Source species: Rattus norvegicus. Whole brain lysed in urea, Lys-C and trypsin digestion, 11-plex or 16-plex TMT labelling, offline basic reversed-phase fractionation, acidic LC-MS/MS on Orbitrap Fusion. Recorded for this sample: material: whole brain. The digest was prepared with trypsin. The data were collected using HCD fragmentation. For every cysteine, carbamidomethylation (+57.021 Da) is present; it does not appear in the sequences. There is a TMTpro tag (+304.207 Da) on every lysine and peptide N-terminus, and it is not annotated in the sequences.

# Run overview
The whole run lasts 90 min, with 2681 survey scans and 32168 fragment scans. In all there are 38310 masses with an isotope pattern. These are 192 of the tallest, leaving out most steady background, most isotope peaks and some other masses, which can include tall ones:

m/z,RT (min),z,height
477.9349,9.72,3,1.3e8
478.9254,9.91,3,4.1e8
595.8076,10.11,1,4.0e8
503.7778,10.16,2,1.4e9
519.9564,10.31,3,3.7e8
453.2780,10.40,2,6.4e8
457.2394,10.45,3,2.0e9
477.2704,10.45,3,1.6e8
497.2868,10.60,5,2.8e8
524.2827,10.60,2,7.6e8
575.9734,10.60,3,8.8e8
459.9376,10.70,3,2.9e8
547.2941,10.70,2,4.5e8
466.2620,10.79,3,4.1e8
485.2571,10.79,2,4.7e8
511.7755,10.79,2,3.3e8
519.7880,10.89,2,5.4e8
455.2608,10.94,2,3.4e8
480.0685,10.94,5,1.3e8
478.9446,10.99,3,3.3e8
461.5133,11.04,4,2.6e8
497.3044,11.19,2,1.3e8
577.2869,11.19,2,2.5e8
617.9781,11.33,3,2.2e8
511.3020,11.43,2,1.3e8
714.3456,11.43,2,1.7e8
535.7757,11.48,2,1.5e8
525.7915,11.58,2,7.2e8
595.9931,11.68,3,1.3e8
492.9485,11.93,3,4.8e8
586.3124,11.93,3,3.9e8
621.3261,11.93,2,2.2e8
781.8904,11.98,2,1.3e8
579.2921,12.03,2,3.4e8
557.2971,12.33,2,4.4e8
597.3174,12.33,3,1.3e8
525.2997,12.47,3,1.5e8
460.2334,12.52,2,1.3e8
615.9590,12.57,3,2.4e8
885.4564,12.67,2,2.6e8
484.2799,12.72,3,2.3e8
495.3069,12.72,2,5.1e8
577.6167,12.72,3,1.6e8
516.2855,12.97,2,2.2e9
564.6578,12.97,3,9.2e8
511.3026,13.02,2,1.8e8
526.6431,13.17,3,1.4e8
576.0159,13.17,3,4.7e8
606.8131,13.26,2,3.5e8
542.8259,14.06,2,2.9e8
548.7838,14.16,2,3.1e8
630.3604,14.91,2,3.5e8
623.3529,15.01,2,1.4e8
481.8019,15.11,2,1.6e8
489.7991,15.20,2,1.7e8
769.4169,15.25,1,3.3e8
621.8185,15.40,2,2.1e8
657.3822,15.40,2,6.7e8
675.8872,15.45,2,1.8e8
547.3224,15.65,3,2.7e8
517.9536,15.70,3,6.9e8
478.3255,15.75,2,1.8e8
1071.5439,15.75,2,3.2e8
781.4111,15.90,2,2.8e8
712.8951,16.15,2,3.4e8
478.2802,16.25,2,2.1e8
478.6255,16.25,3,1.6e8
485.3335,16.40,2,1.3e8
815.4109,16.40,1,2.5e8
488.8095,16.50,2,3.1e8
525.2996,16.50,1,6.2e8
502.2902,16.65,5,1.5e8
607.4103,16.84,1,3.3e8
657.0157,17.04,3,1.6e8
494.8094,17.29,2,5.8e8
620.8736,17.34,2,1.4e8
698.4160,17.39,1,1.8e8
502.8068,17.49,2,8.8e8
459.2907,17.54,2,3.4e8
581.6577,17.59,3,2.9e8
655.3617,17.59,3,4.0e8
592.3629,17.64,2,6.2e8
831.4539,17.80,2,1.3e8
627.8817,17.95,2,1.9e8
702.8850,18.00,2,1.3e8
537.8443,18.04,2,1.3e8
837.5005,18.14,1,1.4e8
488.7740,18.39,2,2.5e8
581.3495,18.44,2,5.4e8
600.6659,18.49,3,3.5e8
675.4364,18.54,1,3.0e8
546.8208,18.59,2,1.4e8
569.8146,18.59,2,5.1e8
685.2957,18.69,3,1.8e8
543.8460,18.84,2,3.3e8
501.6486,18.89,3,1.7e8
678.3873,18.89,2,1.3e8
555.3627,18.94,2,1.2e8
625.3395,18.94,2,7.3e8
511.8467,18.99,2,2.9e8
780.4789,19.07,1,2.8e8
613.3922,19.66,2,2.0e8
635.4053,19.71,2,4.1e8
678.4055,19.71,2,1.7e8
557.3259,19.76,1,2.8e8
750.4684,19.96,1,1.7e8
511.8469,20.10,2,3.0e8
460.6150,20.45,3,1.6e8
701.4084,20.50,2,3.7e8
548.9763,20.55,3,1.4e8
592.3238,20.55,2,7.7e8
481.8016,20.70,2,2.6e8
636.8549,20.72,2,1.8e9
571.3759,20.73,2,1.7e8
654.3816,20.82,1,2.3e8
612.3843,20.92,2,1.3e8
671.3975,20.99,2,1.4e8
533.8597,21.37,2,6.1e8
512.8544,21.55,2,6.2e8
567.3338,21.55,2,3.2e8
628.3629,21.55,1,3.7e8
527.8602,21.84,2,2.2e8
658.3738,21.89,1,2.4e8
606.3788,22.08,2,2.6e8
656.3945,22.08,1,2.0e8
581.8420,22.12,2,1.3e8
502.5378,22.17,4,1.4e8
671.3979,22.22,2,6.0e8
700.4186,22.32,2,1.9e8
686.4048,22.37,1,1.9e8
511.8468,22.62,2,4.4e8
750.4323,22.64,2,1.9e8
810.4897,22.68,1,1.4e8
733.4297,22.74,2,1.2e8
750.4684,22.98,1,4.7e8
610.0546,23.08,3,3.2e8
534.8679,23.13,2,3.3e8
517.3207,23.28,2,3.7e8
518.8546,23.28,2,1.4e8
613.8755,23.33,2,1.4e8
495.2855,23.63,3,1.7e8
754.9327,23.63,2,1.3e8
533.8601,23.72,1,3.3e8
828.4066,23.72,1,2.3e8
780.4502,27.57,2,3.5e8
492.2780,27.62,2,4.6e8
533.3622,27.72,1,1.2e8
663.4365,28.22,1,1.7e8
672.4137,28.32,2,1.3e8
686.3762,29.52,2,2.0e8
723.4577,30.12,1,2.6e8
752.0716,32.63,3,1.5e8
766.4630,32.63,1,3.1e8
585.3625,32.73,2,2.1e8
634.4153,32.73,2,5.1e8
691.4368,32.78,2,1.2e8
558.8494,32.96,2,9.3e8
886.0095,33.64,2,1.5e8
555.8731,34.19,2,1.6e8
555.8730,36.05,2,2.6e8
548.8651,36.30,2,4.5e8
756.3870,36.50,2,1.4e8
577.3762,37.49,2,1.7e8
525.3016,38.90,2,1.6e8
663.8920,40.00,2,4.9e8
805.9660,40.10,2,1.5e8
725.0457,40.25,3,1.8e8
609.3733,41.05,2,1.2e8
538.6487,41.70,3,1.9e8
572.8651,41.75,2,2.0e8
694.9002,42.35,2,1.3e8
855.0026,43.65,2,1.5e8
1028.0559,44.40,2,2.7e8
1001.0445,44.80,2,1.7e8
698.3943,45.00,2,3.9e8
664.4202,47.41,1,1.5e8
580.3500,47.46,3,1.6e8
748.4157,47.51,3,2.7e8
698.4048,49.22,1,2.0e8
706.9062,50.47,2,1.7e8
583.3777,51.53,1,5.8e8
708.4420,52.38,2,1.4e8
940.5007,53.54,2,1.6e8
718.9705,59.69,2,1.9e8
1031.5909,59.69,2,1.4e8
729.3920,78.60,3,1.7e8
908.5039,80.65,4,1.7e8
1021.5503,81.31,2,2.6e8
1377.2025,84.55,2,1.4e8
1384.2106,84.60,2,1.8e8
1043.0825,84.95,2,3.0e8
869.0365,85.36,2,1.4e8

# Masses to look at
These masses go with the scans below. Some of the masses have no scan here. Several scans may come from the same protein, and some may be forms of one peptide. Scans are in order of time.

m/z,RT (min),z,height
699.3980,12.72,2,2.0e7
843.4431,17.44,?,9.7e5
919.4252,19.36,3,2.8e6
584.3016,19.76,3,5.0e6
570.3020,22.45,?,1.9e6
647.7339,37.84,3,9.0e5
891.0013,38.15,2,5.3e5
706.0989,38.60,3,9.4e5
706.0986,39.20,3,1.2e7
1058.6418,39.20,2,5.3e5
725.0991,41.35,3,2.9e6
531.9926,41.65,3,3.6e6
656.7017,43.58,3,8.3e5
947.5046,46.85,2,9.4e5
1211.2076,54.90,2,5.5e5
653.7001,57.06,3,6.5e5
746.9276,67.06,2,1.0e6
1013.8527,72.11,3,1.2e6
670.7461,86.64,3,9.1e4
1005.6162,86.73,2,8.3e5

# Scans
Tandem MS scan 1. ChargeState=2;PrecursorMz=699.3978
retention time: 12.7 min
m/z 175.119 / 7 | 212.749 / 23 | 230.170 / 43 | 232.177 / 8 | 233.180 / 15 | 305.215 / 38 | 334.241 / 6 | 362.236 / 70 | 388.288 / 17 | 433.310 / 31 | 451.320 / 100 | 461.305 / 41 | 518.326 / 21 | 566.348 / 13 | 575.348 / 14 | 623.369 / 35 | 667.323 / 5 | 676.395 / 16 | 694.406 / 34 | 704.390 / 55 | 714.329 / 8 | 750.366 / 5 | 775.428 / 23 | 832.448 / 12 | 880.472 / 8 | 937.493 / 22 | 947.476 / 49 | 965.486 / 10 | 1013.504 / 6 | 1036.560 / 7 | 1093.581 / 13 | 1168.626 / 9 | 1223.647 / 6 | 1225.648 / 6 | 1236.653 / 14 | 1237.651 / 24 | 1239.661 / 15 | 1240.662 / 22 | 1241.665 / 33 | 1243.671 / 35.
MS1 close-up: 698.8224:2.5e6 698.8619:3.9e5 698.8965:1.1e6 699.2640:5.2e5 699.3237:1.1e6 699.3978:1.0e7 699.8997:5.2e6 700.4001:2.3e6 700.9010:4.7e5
Suggested sequence: GVGGEAGDK, probability 99%
Source protein: C2 calcium-dependent domain containing 4C (C2cd4c, A0ABK0LDH7)
Peak assignments:
- tag ion, 305.215
- a1, 334.241
- b1, 362.236
- a2, 433.310
- y1, 451.320
- b2, 461.305
- b3, 518.326
- y2, 566.348
- b4, 575.348
- y3, 623.369
- y4-H2O, 676.395
- y4, 694.406
- b5, 704.390
- b6, 775.428
- b7, 832.448
- y6, 880.472
- y7, 937.493
- b8, 947.476
- y8, 1036.560

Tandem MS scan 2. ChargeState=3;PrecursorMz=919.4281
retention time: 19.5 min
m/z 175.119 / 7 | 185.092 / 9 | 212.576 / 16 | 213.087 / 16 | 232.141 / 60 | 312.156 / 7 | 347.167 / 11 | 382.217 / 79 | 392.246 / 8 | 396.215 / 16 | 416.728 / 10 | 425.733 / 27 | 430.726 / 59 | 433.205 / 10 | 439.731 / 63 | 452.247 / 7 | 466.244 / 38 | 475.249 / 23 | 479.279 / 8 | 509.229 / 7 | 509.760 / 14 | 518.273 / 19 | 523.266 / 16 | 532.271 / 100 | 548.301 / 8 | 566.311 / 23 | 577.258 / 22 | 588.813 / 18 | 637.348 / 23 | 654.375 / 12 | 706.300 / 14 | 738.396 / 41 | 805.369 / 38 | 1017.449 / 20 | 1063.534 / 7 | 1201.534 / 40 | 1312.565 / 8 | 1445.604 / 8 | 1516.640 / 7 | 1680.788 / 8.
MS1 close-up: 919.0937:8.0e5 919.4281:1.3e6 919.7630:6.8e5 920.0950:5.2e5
Suggested sequence: SSSAM(ox)ASANLADEPSPDVETEDGR, probability 90%
Source protein: Caskin-1 (Caskin1, Q8VHK2)
Peak assignments:
- y1, 175.119
- y2, 232.141
- internal PDV, 312.156
- y3, 347.167
- b1, 392.246
- b2, 479.279
- y9^2+, 509.229
- b3-H2O, 548.301
- b3, 566.311
- y5, 577.258
- b4, 637.348
- y6, 706.300
- y7, 805.369
- y9, 1017.449
- b9-CH4SO, 1063.534
- y11, 1201.534
- y12-H2O, 1312.565
- y13, 1445.604
- y14, 1516.640

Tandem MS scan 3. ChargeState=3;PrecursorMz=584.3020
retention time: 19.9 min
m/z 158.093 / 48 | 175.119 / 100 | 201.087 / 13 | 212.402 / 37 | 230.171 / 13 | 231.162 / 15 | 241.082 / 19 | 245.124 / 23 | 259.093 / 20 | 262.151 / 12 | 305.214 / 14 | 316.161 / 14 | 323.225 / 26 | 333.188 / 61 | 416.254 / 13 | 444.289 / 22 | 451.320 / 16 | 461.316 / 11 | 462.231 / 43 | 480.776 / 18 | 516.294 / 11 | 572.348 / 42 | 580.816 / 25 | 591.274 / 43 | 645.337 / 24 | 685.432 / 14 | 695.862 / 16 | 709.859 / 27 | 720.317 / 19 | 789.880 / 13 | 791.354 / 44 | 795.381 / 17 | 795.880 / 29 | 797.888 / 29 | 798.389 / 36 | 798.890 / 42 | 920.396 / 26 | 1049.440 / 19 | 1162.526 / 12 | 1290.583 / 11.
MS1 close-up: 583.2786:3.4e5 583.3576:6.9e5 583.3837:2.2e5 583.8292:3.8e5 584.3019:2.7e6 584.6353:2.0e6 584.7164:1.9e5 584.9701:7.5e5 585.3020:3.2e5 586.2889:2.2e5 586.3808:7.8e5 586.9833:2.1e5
Suggested sequence: RQLEEAEEEASR, probability 99%
Source protein: Myosin heavy chain 14 (Myh14, A0A8I6A9A3)
Peak assignments:
- y1-NH3, 158.093
- y1, 175.119
- internal EA, 201.087
- b1^2+, 231.162
- internal EE-H2O, 241.082
- y2-NH3, 245.124
- internal EE, 259.093
- y2, 262.151
- tag ion, 305.214
- y3-NH3, 316.161
- y3, 333.188
- b4^2+, 416.254
- b1, 461.316
- y4, 462.231
- b5^2+, 480.776
- b6^2+, 516.294
- b2-NH3, 572.348
- b7^2+, 580.816
- y5, 591.274
- b8^2+, 645.337
- b3-NH3, 685.432
- b9^2+, 709.859
- y6, 720.317
- y7, 791.354
- y8, 920.396
- y9, 1049.440
- y10, 1162.526
- y11, 1290.583

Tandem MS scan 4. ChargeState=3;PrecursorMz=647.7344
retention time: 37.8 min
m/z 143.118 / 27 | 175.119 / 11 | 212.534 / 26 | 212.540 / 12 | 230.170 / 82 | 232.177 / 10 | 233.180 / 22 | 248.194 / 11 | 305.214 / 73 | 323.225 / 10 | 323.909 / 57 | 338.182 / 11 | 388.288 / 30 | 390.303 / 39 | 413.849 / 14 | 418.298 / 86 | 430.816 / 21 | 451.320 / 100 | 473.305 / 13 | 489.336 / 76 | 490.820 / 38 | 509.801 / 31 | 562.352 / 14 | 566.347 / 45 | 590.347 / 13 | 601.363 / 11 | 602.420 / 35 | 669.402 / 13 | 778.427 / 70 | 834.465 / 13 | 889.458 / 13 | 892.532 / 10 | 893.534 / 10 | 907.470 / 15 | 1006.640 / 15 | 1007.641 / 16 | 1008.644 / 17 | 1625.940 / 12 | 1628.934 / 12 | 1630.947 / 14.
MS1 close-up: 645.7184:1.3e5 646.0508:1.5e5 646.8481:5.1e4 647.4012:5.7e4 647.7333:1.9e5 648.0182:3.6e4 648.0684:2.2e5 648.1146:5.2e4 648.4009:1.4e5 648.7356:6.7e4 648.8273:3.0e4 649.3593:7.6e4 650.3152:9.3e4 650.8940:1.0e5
Suggested sequence: LAIKEPDDK, probability 99%
Source protein: ATP-dependent 6-phosphofructokinase, platelet type (Pfkp, P47860)
Peak assignments:
- tag ion, 305.214
- a1, 390.303
- b1, 418.298
- y1, 451.320
- b2, 489.336
- internal KE, 562.352
- y2, 566.347
- b3, 602.420
- y4, 778.427
- y5-H2O, 889.458
- y5, 907.470

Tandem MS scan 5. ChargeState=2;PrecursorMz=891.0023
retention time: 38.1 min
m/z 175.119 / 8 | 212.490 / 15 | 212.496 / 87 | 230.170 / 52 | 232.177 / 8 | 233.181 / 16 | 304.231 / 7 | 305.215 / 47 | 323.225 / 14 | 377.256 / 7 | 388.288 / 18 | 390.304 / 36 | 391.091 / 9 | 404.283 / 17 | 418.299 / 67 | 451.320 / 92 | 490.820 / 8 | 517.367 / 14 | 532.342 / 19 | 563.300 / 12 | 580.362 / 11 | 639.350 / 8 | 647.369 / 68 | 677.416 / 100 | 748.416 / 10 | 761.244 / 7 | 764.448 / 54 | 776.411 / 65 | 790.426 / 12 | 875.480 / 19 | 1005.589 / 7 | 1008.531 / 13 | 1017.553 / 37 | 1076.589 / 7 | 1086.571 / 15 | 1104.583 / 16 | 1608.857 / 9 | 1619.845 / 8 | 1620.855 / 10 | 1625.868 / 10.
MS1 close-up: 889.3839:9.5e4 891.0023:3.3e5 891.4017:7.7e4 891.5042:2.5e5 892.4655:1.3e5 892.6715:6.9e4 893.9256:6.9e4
Suggested sequence: LNDELQSPEK, probability 99%
Source protein: Ankyrin 3 (Ank3, A0ABK0M8U1)
Peak assignments:
- tag ion, 305.215
- a1, 390.304
- b1, 418.299
- y1, 451.320
- b2, 532.342
- y2, 580.362
- b3, 647.369
- y3, 677.416
- a4, 748.416
- y4, 764.448
- b4, 776.411
- y5-NH3, 875.480
- y6, 1005.589
- b6, 1017.553
- a7, 1076.589
- b7-H2O, 1086.571
- b7, 1104.583

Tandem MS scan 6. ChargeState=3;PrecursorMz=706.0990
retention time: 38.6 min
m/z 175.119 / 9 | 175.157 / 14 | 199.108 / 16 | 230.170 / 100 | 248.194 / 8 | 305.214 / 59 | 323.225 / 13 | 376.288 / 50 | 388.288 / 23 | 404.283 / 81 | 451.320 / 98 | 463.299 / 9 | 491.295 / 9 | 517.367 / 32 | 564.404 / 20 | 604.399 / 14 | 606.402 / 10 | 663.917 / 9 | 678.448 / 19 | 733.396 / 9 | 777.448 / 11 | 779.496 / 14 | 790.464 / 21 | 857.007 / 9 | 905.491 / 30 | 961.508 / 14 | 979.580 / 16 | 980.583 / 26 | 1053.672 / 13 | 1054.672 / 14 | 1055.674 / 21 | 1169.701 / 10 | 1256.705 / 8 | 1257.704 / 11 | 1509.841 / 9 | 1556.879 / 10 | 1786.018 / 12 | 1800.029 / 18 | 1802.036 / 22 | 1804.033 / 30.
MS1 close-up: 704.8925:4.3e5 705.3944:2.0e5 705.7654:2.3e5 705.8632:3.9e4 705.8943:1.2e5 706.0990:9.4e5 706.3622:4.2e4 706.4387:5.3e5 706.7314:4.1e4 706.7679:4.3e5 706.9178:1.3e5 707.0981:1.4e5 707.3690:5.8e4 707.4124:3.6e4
Suggested sequence: VLSADDKTNIK, probability 99%
Source protein: Hemoglobin subunit alpha-1/2 (Hba1, P01946) (or a close relative)
Peak assignments:
- tag ion, 305.214
- a1, 376.288
- b1, 404.283
- y1, 451.320
- b2, 517.367
- y2, 564.404
- b3, 604.399
- y5^2+, 606.402
- y6^2+, 663.917
- y3, 678.448
- y4, 779.496
- b5, 790.464
- y10^2+, 857.007
- b6, 905.491

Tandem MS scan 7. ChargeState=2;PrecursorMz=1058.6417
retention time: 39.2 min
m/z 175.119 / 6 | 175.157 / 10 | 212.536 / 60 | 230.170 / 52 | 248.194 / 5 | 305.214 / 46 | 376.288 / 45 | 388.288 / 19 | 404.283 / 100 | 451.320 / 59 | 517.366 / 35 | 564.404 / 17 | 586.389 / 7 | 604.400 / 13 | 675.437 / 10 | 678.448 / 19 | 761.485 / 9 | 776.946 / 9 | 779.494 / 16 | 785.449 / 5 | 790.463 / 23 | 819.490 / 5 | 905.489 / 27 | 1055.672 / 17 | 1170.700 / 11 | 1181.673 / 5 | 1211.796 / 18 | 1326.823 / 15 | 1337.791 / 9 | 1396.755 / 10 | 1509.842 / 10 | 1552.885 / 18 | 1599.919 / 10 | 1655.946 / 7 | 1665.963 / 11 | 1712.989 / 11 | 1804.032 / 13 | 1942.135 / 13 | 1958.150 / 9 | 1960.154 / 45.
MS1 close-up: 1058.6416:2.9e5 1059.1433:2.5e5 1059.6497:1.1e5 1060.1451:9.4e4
Same neutral mass as scan 6, at another charge. Shared peaks include that scan's b2, b3, b5, b6, y1, y2, y3 and y4.
Suggested sequence: VLSADDKTNIK, probability 99%
Source protein: Hemoglobin subunit alpha-1/2 (Hba1, P01946) (or a close relative)
Peak assignments:
- tag ion, 305.214
- a1, 376.288
- b1, 404.283
- y1, 451.320
- b2, 517.366
- y2, 564.404
- b3-H2O, 586.389
- b3, 604.400
- b4, 675.437
- y3, 678.448
- y4-H2O, 761.485
- b9^2+, 776.946
- y4, 779.494
- b5, 790.463
- b6, 905.489
- y5, 1211.796
- y6, 1326.823
- b7, 1337.791
- b9, 1552.885
- y9, 1599.919
- b10, 1665.963
- y10, 1712.989

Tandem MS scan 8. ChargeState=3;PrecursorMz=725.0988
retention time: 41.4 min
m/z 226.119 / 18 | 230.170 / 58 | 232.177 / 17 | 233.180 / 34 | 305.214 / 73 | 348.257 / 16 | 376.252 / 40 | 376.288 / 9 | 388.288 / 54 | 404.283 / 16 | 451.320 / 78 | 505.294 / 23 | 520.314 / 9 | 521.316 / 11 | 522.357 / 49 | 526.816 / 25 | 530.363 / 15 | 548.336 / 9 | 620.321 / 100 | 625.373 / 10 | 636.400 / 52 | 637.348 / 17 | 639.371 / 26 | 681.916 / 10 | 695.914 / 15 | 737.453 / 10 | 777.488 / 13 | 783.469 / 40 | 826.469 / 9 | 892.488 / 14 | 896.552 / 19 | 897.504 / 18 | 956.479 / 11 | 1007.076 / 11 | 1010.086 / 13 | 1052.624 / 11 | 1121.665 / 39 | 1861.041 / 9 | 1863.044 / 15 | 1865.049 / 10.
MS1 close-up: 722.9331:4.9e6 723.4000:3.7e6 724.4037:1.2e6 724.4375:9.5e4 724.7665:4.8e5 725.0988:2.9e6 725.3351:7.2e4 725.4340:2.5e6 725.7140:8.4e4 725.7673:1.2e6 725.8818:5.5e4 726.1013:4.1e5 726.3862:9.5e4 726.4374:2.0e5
Suggested sequence: AEDKPQLFNAK, probability 99%
Source protein: Family with sequence similarity 171, member B (Fam171b, D3ZTG3)
Peak assignments:
- internal PQ, 226.119
- tag ion, 305.214
- a1, 348.257
- b1, 376.252
- y1, 451.320
- b2, 505.294
- y2, 522.357
- b4^2+, 526.816
- internal KP, 530.363
- internal DK, 548.336
- b3, 620.321
- y3, 636.400
- b6^2+, 639.371
- b7^2+, 695.914
- y8^2+, 777.488
- y4, 783.469
- b9^2+, 826.469
- y5, 896.552
- b4, 1052.624
- y7, 1121.665

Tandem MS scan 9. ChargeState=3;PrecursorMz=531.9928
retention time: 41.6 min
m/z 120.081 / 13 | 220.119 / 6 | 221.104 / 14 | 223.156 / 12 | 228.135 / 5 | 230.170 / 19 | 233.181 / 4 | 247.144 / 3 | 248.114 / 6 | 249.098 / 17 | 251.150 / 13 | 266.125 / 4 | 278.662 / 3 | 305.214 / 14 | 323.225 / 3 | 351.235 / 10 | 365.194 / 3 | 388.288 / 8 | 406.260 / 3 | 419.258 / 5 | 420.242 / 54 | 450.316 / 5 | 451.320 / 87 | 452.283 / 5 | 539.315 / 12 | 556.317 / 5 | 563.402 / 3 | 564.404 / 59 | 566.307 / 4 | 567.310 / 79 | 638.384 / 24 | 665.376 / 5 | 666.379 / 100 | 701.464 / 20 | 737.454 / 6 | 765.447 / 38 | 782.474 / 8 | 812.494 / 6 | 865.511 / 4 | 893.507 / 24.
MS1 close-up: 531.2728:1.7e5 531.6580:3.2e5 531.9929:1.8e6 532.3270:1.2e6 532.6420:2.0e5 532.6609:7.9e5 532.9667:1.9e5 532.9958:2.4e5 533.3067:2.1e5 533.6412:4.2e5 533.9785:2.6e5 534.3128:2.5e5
Suggested sequence: DFVVQHLK, probability 99%
Source protein: Sushi domain containing 2 (Susd2, A0A0G2K0Q8)
Peak assignments:
- Imm-F, 120.081
- internal HL-CO, 223.156
- internal VQ, 228.135
- internal FV, 247.144
- internal HL, 251.150
- internal QH, 266.125
- tag ion, 305.214
- y3^2+, 351.235
- internal VQH, 365.194
- b1, 420.242
- y1, 451.320
- a2, 539.315
- y2, 564.404
- b2, 567.310
- a3, 638.384
- b3, 666.379
- y3, 701.464
- a4, 737.454
- b4, 765.447
- y4-NH3, 812.494
- a5, 865.511
- b5, 893.507

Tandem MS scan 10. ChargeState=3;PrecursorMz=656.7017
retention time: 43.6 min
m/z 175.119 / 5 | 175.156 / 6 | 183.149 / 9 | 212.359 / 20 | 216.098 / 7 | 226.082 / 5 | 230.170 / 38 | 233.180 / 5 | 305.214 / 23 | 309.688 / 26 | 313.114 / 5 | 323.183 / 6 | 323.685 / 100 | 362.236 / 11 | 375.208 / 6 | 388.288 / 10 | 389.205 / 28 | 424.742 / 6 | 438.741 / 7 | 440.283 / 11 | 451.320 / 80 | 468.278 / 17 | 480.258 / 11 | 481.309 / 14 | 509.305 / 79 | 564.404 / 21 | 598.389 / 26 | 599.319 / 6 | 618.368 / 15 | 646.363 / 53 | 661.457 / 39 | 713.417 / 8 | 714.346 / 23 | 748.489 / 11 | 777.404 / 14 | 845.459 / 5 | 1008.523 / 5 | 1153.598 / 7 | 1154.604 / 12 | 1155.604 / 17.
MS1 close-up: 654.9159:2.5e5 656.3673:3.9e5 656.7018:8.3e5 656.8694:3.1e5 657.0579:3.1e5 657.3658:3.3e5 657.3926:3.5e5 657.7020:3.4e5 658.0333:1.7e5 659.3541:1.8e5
Suggested sequence: GFHMVTNESPLK, probability 99%
Source protein: Ubiquitin-protein ligase E3A (Ube3a, A0ABK0L068)
Peak assignments:
- internal TN, 216.098
- tag ion, 305.214
- b3^2+, 323.685
- b1, 362.236
- b4^2+, 389.205
- b5^2+, 438.741
- y1, 451.320
- b6-H2O^2+, 480.258
- a2, 481.309
- b2, 509.305
- y2, 564.404
- a3, 618.368
- b3, 646.363
- y3, 661.457
- y4, 748.489
- b4, 777.404

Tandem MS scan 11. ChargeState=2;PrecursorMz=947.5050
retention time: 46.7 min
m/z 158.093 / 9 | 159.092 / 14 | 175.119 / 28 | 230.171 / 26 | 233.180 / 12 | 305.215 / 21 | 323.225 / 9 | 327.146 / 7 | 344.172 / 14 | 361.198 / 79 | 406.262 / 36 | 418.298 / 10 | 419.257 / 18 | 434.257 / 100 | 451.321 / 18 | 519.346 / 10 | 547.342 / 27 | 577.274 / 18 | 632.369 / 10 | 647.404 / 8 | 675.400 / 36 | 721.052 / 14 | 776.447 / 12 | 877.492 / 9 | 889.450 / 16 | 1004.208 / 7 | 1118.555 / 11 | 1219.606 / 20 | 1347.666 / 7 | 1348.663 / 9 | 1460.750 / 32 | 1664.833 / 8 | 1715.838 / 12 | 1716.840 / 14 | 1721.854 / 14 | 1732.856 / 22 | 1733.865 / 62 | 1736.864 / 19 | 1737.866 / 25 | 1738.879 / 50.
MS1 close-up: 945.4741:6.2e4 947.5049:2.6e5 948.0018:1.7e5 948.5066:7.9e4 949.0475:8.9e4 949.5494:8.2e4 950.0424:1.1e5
Suggested sequence: ELQTTQAQLSEWR, probability 99%
Source protein: Myosin heavy chain 14 (Myh14, A0A8I6A9A3)
Peak assignments:
- y1-NH3, 158.093
- Imm-W, 159.092
- y1, 175.119
- tag ion, 305.215
- y2-NH3, 344.172
- y2, 361.198
- a1, 406.262
- b1, 434.257
- a2, 519.346
- b2, 547.342
- y4, 577.274
- a3, 647.404
- b3, 675.400
- b4, 776.447
- b5, 877.492
- y7, 889.450
- y9, 1118.555
- y10, 1219.606
- y11, 1347.666
- y11 isotope, 1348.663
- y12, 1460.750

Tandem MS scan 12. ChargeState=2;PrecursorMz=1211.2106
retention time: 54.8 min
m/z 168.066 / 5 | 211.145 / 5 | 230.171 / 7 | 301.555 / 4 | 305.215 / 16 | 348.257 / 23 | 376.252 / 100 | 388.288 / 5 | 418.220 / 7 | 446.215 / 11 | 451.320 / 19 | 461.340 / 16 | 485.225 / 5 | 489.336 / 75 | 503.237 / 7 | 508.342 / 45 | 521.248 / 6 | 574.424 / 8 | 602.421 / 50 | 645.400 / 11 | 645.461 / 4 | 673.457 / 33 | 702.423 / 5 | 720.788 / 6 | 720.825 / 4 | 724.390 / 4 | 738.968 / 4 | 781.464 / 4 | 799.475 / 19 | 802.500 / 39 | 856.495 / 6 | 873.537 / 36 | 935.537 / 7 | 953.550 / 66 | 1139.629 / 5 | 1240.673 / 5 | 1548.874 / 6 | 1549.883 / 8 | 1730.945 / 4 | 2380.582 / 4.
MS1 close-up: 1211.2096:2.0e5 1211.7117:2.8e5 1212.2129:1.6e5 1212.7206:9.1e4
Suggested sequence: AILAEAPLVTGQPGPGHGK, probability 99%
Source protein: 1-phosphatidylinositol-4-phosphate 5-kinase (Pip5k1c, F1M8H6)
Peak assignments:
- internal PL, 211.145
- tag ion, 305.215
- a1, 348.257
- b1, 376.252
- internal PGPGH, 446.215
- y1, 451.320
- a2, 461.340
- b2, 489.336
- internal PGPGHG, 503.237
- y2, 508.342
- a3, 574.424
- b3, 602.421
- y3, 645.400
- a4, 645.461
- b4, 673.457
- y4, 702.423
- y5, 799.475
- b5, 802.500
- y6, 856.495
- b6, 873.537
- y7, 953.550
- y13, 1548.874
- y13 isotope, 1549.883
- y15-H2O, 1730.945

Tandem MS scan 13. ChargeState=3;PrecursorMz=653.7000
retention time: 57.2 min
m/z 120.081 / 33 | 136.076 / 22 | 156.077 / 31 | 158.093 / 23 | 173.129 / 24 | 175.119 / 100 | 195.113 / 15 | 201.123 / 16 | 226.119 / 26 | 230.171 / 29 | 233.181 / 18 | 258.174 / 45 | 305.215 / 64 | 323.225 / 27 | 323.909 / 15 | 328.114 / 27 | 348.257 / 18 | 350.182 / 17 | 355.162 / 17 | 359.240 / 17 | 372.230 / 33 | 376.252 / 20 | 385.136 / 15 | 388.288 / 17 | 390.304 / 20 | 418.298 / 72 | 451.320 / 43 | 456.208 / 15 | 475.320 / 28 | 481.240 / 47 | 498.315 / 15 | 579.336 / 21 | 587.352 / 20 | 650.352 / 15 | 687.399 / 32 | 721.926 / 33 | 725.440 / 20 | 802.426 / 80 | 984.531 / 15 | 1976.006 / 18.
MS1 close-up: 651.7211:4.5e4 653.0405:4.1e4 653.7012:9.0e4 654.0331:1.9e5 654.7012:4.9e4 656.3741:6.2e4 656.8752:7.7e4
Suggested sequence: LGPDDVTVDIDAIRR, probability 99%
Source protein: Ubiquitin-protein ligase E3A (Ube3a, A0ABK0L068)
Peak assignments:
- y1-NH3, 158.093
- internal VT-CO, 173.129
- y1, 175.119
- internal VT, 201.123
- y4^2+, 258.174
- tag ion, 305.215
- internal PDD, 328.114
- y6^2+, 372.230
- internal GPDD, 385.136
- a1, 390.304
- b1, 418.298
- b2, 475.320
- y4-NH3, 498.315
- y10^2+, 579.336
- b4, 687.399
- y6-H2O, 725.440
- b5, 802.426
- b7-H2O, 984.531

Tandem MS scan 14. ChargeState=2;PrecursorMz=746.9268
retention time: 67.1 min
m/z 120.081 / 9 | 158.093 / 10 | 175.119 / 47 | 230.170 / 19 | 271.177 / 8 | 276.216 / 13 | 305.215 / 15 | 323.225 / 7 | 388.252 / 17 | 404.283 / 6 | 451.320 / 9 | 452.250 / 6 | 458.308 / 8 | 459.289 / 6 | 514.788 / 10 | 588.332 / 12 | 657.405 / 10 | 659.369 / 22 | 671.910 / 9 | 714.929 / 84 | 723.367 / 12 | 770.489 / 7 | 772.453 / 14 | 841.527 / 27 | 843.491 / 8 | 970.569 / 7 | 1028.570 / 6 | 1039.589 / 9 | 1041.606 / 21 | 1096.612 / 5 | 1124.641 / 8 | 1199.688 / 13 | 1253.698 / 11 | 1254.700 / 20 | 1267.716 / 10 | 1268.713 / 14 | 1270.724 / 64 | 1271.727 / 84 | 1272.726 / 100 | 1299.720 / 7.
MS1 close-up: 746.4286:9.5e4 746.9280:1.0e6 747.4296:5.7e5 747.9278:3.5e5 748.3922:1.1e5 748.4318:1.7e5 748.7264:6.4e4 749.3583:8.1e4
Suggested sequence: M(ox)AEAIAQGLIR, probability 99%
Source protein: Pyrroline-5-carboxylate reductase 3 (Pycr3, A0A8I5Y6S6)
Peak assignments:
- y1-NH3, 158.093
- y1, 175.119
- y2-NH3, 271.177
- tag ion, 305.215
- b1, 452.250
- y4, 458.308
- b2-CH4SO, 459.289
- b3-CH4SO, 588.332
- y6, 657.405
- b4-CH4SO, 659.369
- parent-CH4SO^2+, 714.929
- b4, 723.367
- y7, 770.489
- b5-CH4SO, 772.453
- y8, 841.527
- b6-CH4SO, 843.491
- y9, 970.569
- b8-CH4SO, 1028.570
- y10, 1041.606

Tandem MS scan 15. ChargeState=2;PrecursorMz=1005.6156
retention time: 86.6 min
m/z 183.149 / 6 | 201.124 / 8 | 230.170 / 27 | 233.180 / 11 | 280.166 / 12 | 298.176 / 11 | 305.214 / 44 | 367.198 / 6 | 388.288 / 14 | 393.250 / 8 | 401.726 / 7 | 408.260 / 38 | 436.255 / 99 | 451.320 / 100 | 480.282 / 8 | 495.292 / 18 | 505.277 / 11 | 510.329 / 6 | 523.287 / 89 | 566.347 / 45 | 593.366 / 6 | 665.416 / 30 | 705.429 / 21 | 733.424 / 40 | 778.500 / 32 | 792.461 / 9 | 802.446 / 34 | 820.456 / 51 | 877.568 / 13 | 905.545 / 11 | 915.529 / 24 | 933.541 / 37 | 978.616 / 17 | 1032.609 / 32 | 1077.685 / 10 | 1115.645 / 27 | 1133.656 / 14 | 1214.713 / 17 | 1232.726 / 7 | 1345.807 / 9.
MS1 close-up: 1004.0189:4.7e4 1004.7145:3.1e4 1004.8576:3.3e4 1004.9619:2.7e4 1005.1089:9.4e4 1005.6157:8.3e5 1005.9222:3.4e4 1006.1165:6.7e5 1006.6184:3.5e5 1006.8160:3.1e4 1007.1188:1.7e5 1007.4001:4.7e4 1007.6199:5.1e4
Suggested sequence: MSPLSIVTVLVDK, probability 99%
Source protein: Acyl-CoA thioesterase 9 (Acot9, F7ETS0)
Peak assignments:
- internal LS, 201.124
- internal SPL-H2O, 280.166
- internal SPL, 298.176
- tag ion, 305.214
- a1, 408.260
- b1, 436.255
- y1, 451.320
- a2, 495.292
- b2-H2O, 505.277
- internal PLSIV, 510.329
- b2, 523.287
- y2, 566.347
- y3, 665.416
- a4, 705.429
- b4, 733.424
- y4, 778.500
- a5, 792.461
- b5-H2O, 802.446
- b5, 820.456
- y5, 877.568
- a6, 905.545
- b6-H2O, 915.529
- b6, 933.541
- y6, 978.616
- b7, 1032.609
- y7, 1077.685
- b8-H2O, 1115.645
- b8, 1133.656
- b9-H2O, 1214.713
- b9, 1232.726
- b10, 1345.807

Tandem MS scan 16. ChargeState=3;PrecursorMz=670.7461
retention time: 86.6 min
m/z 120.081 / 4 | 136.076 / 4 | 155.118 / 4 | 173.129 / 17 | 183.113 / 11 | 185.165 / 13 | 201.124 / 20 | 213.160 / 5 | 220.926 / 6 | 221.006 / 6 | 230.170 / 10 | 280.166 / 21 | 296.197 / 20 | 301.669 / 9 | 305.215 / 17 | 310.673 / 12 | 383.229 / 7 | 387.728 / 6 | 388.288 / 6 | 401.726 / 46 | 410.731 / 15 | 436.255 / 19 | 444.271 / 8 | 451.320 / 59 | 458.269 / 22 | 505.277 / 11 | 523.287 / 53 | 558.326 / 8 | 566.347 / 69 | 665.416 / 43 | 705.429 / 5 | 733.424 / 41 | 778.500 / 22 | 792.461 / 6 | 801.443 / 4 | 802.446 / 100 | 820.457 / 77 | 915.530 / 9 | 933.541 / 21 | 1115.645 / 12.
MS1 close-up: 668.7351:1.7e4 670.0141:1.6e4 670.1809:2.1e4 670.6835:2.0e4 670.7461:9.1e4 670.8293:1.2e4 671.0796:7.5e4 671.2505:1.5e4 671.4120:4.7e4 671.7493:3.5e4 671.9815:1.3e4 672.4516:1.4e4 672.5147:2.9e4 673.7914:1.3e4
The same neutral mass as scan 15, at another charge and at about the same time. Shared peaks include that scan's b2, b4, b5, b6, y1, y2, y3 and y4.
Suggested sequence: MSPLSIVTVLVDK, probability 99%
Source protein: Acyl-CoA thioesterase 9 (Acot9, F7ETS0)
Peak assignments:
- internal LS-CO, 173.129
- internal LS-H2O, 183.113
- internal IV-CO, 185.165
- internal LS, 201.124
- internal IV, 213.160
- tag ion, 305.215
- b1, 436.255
- y1, 451.320
- b2-H2O, 505.277
- b2, 523.287
- y2, 566.347
- y3, 665.416
- a4, 705.429
- b4, 733.424
- y4, 778.500
- a5, 792.461
- b5-H2O, 802.446
- b5, 820.457
- b6-H2O, 915.530
- b6, 933.541
- b8-H2O, 1115.645

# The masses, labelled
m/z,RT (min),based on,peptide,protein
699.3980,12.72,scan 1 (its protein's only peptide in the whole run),GVGGEAGDK,C2cd4c (rests on one peptide)
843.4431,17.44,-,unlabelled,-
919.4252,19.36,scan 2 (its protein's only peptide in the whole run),SSSAM(ox)ASANLADEPSPDVETEDGR,Caskin1 (rests on one peptide)
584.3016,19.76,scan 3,RQLEEAEEEASR,Myh14
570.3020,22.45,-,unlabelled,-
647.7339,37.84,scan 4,LAIKEPDDK,Pfkp
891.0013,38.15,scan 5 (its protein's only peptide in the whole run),LNDELQSPEK,Ank3 (rests on one peptide)
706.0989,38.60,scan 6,VLSADDKTNIK,Hba1 (or a close relative)
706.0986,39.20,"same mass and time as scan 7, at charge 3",VLSADDKTNIK,Hba1 (or a close relative)
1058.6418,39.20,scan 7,VLSADDKTNIK,Hba1 (or a close relative)
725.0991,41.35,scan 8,AEDKPQLFNAK,Fam171b
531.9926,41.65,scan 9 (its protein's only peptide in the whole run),DFVVQHLK,Susd2 (rests on one peptide)
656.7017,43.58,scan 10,GFHMVTNESPLK,Ube3a
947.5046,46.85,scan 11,ELQTTQAQLSEWR,Myh14
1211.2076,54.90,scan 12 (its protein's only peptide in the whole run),AILAEAPLVTGQPGPGHGK,Pip5k1c (rests on one peptide)
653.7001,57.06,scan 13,LGPDDVTVDIDAIRR,Ube3a
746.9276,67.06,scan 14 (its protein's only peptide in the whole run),M(ox)AEAIAQGLIR,Pycr3 (rests on one peptide)
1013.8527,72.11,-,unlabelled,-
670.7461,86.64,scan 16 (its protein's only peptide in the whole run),MSPLSIVTVLVDK,Acot9 (rests on one peptide)
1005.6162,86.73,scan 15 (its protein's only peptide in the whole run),MSPLSIVTVLVDK,Acot9 (rests on one peptide)

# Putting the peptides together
- Scans 3 and 11: 2 peptides of Myosin heavy chain 14 (Myh14, A0A8I6A9A3). These scans cover residues 1427-1439 and 1946-1957 of its 2041 residues.
- Scans 10 and 13: 2 peptides of Ubiquitin-protein ligase E3A (Ube3a, A0ABK0L068). These scans cover residues 220-234 and 729-740 of its 868 residues.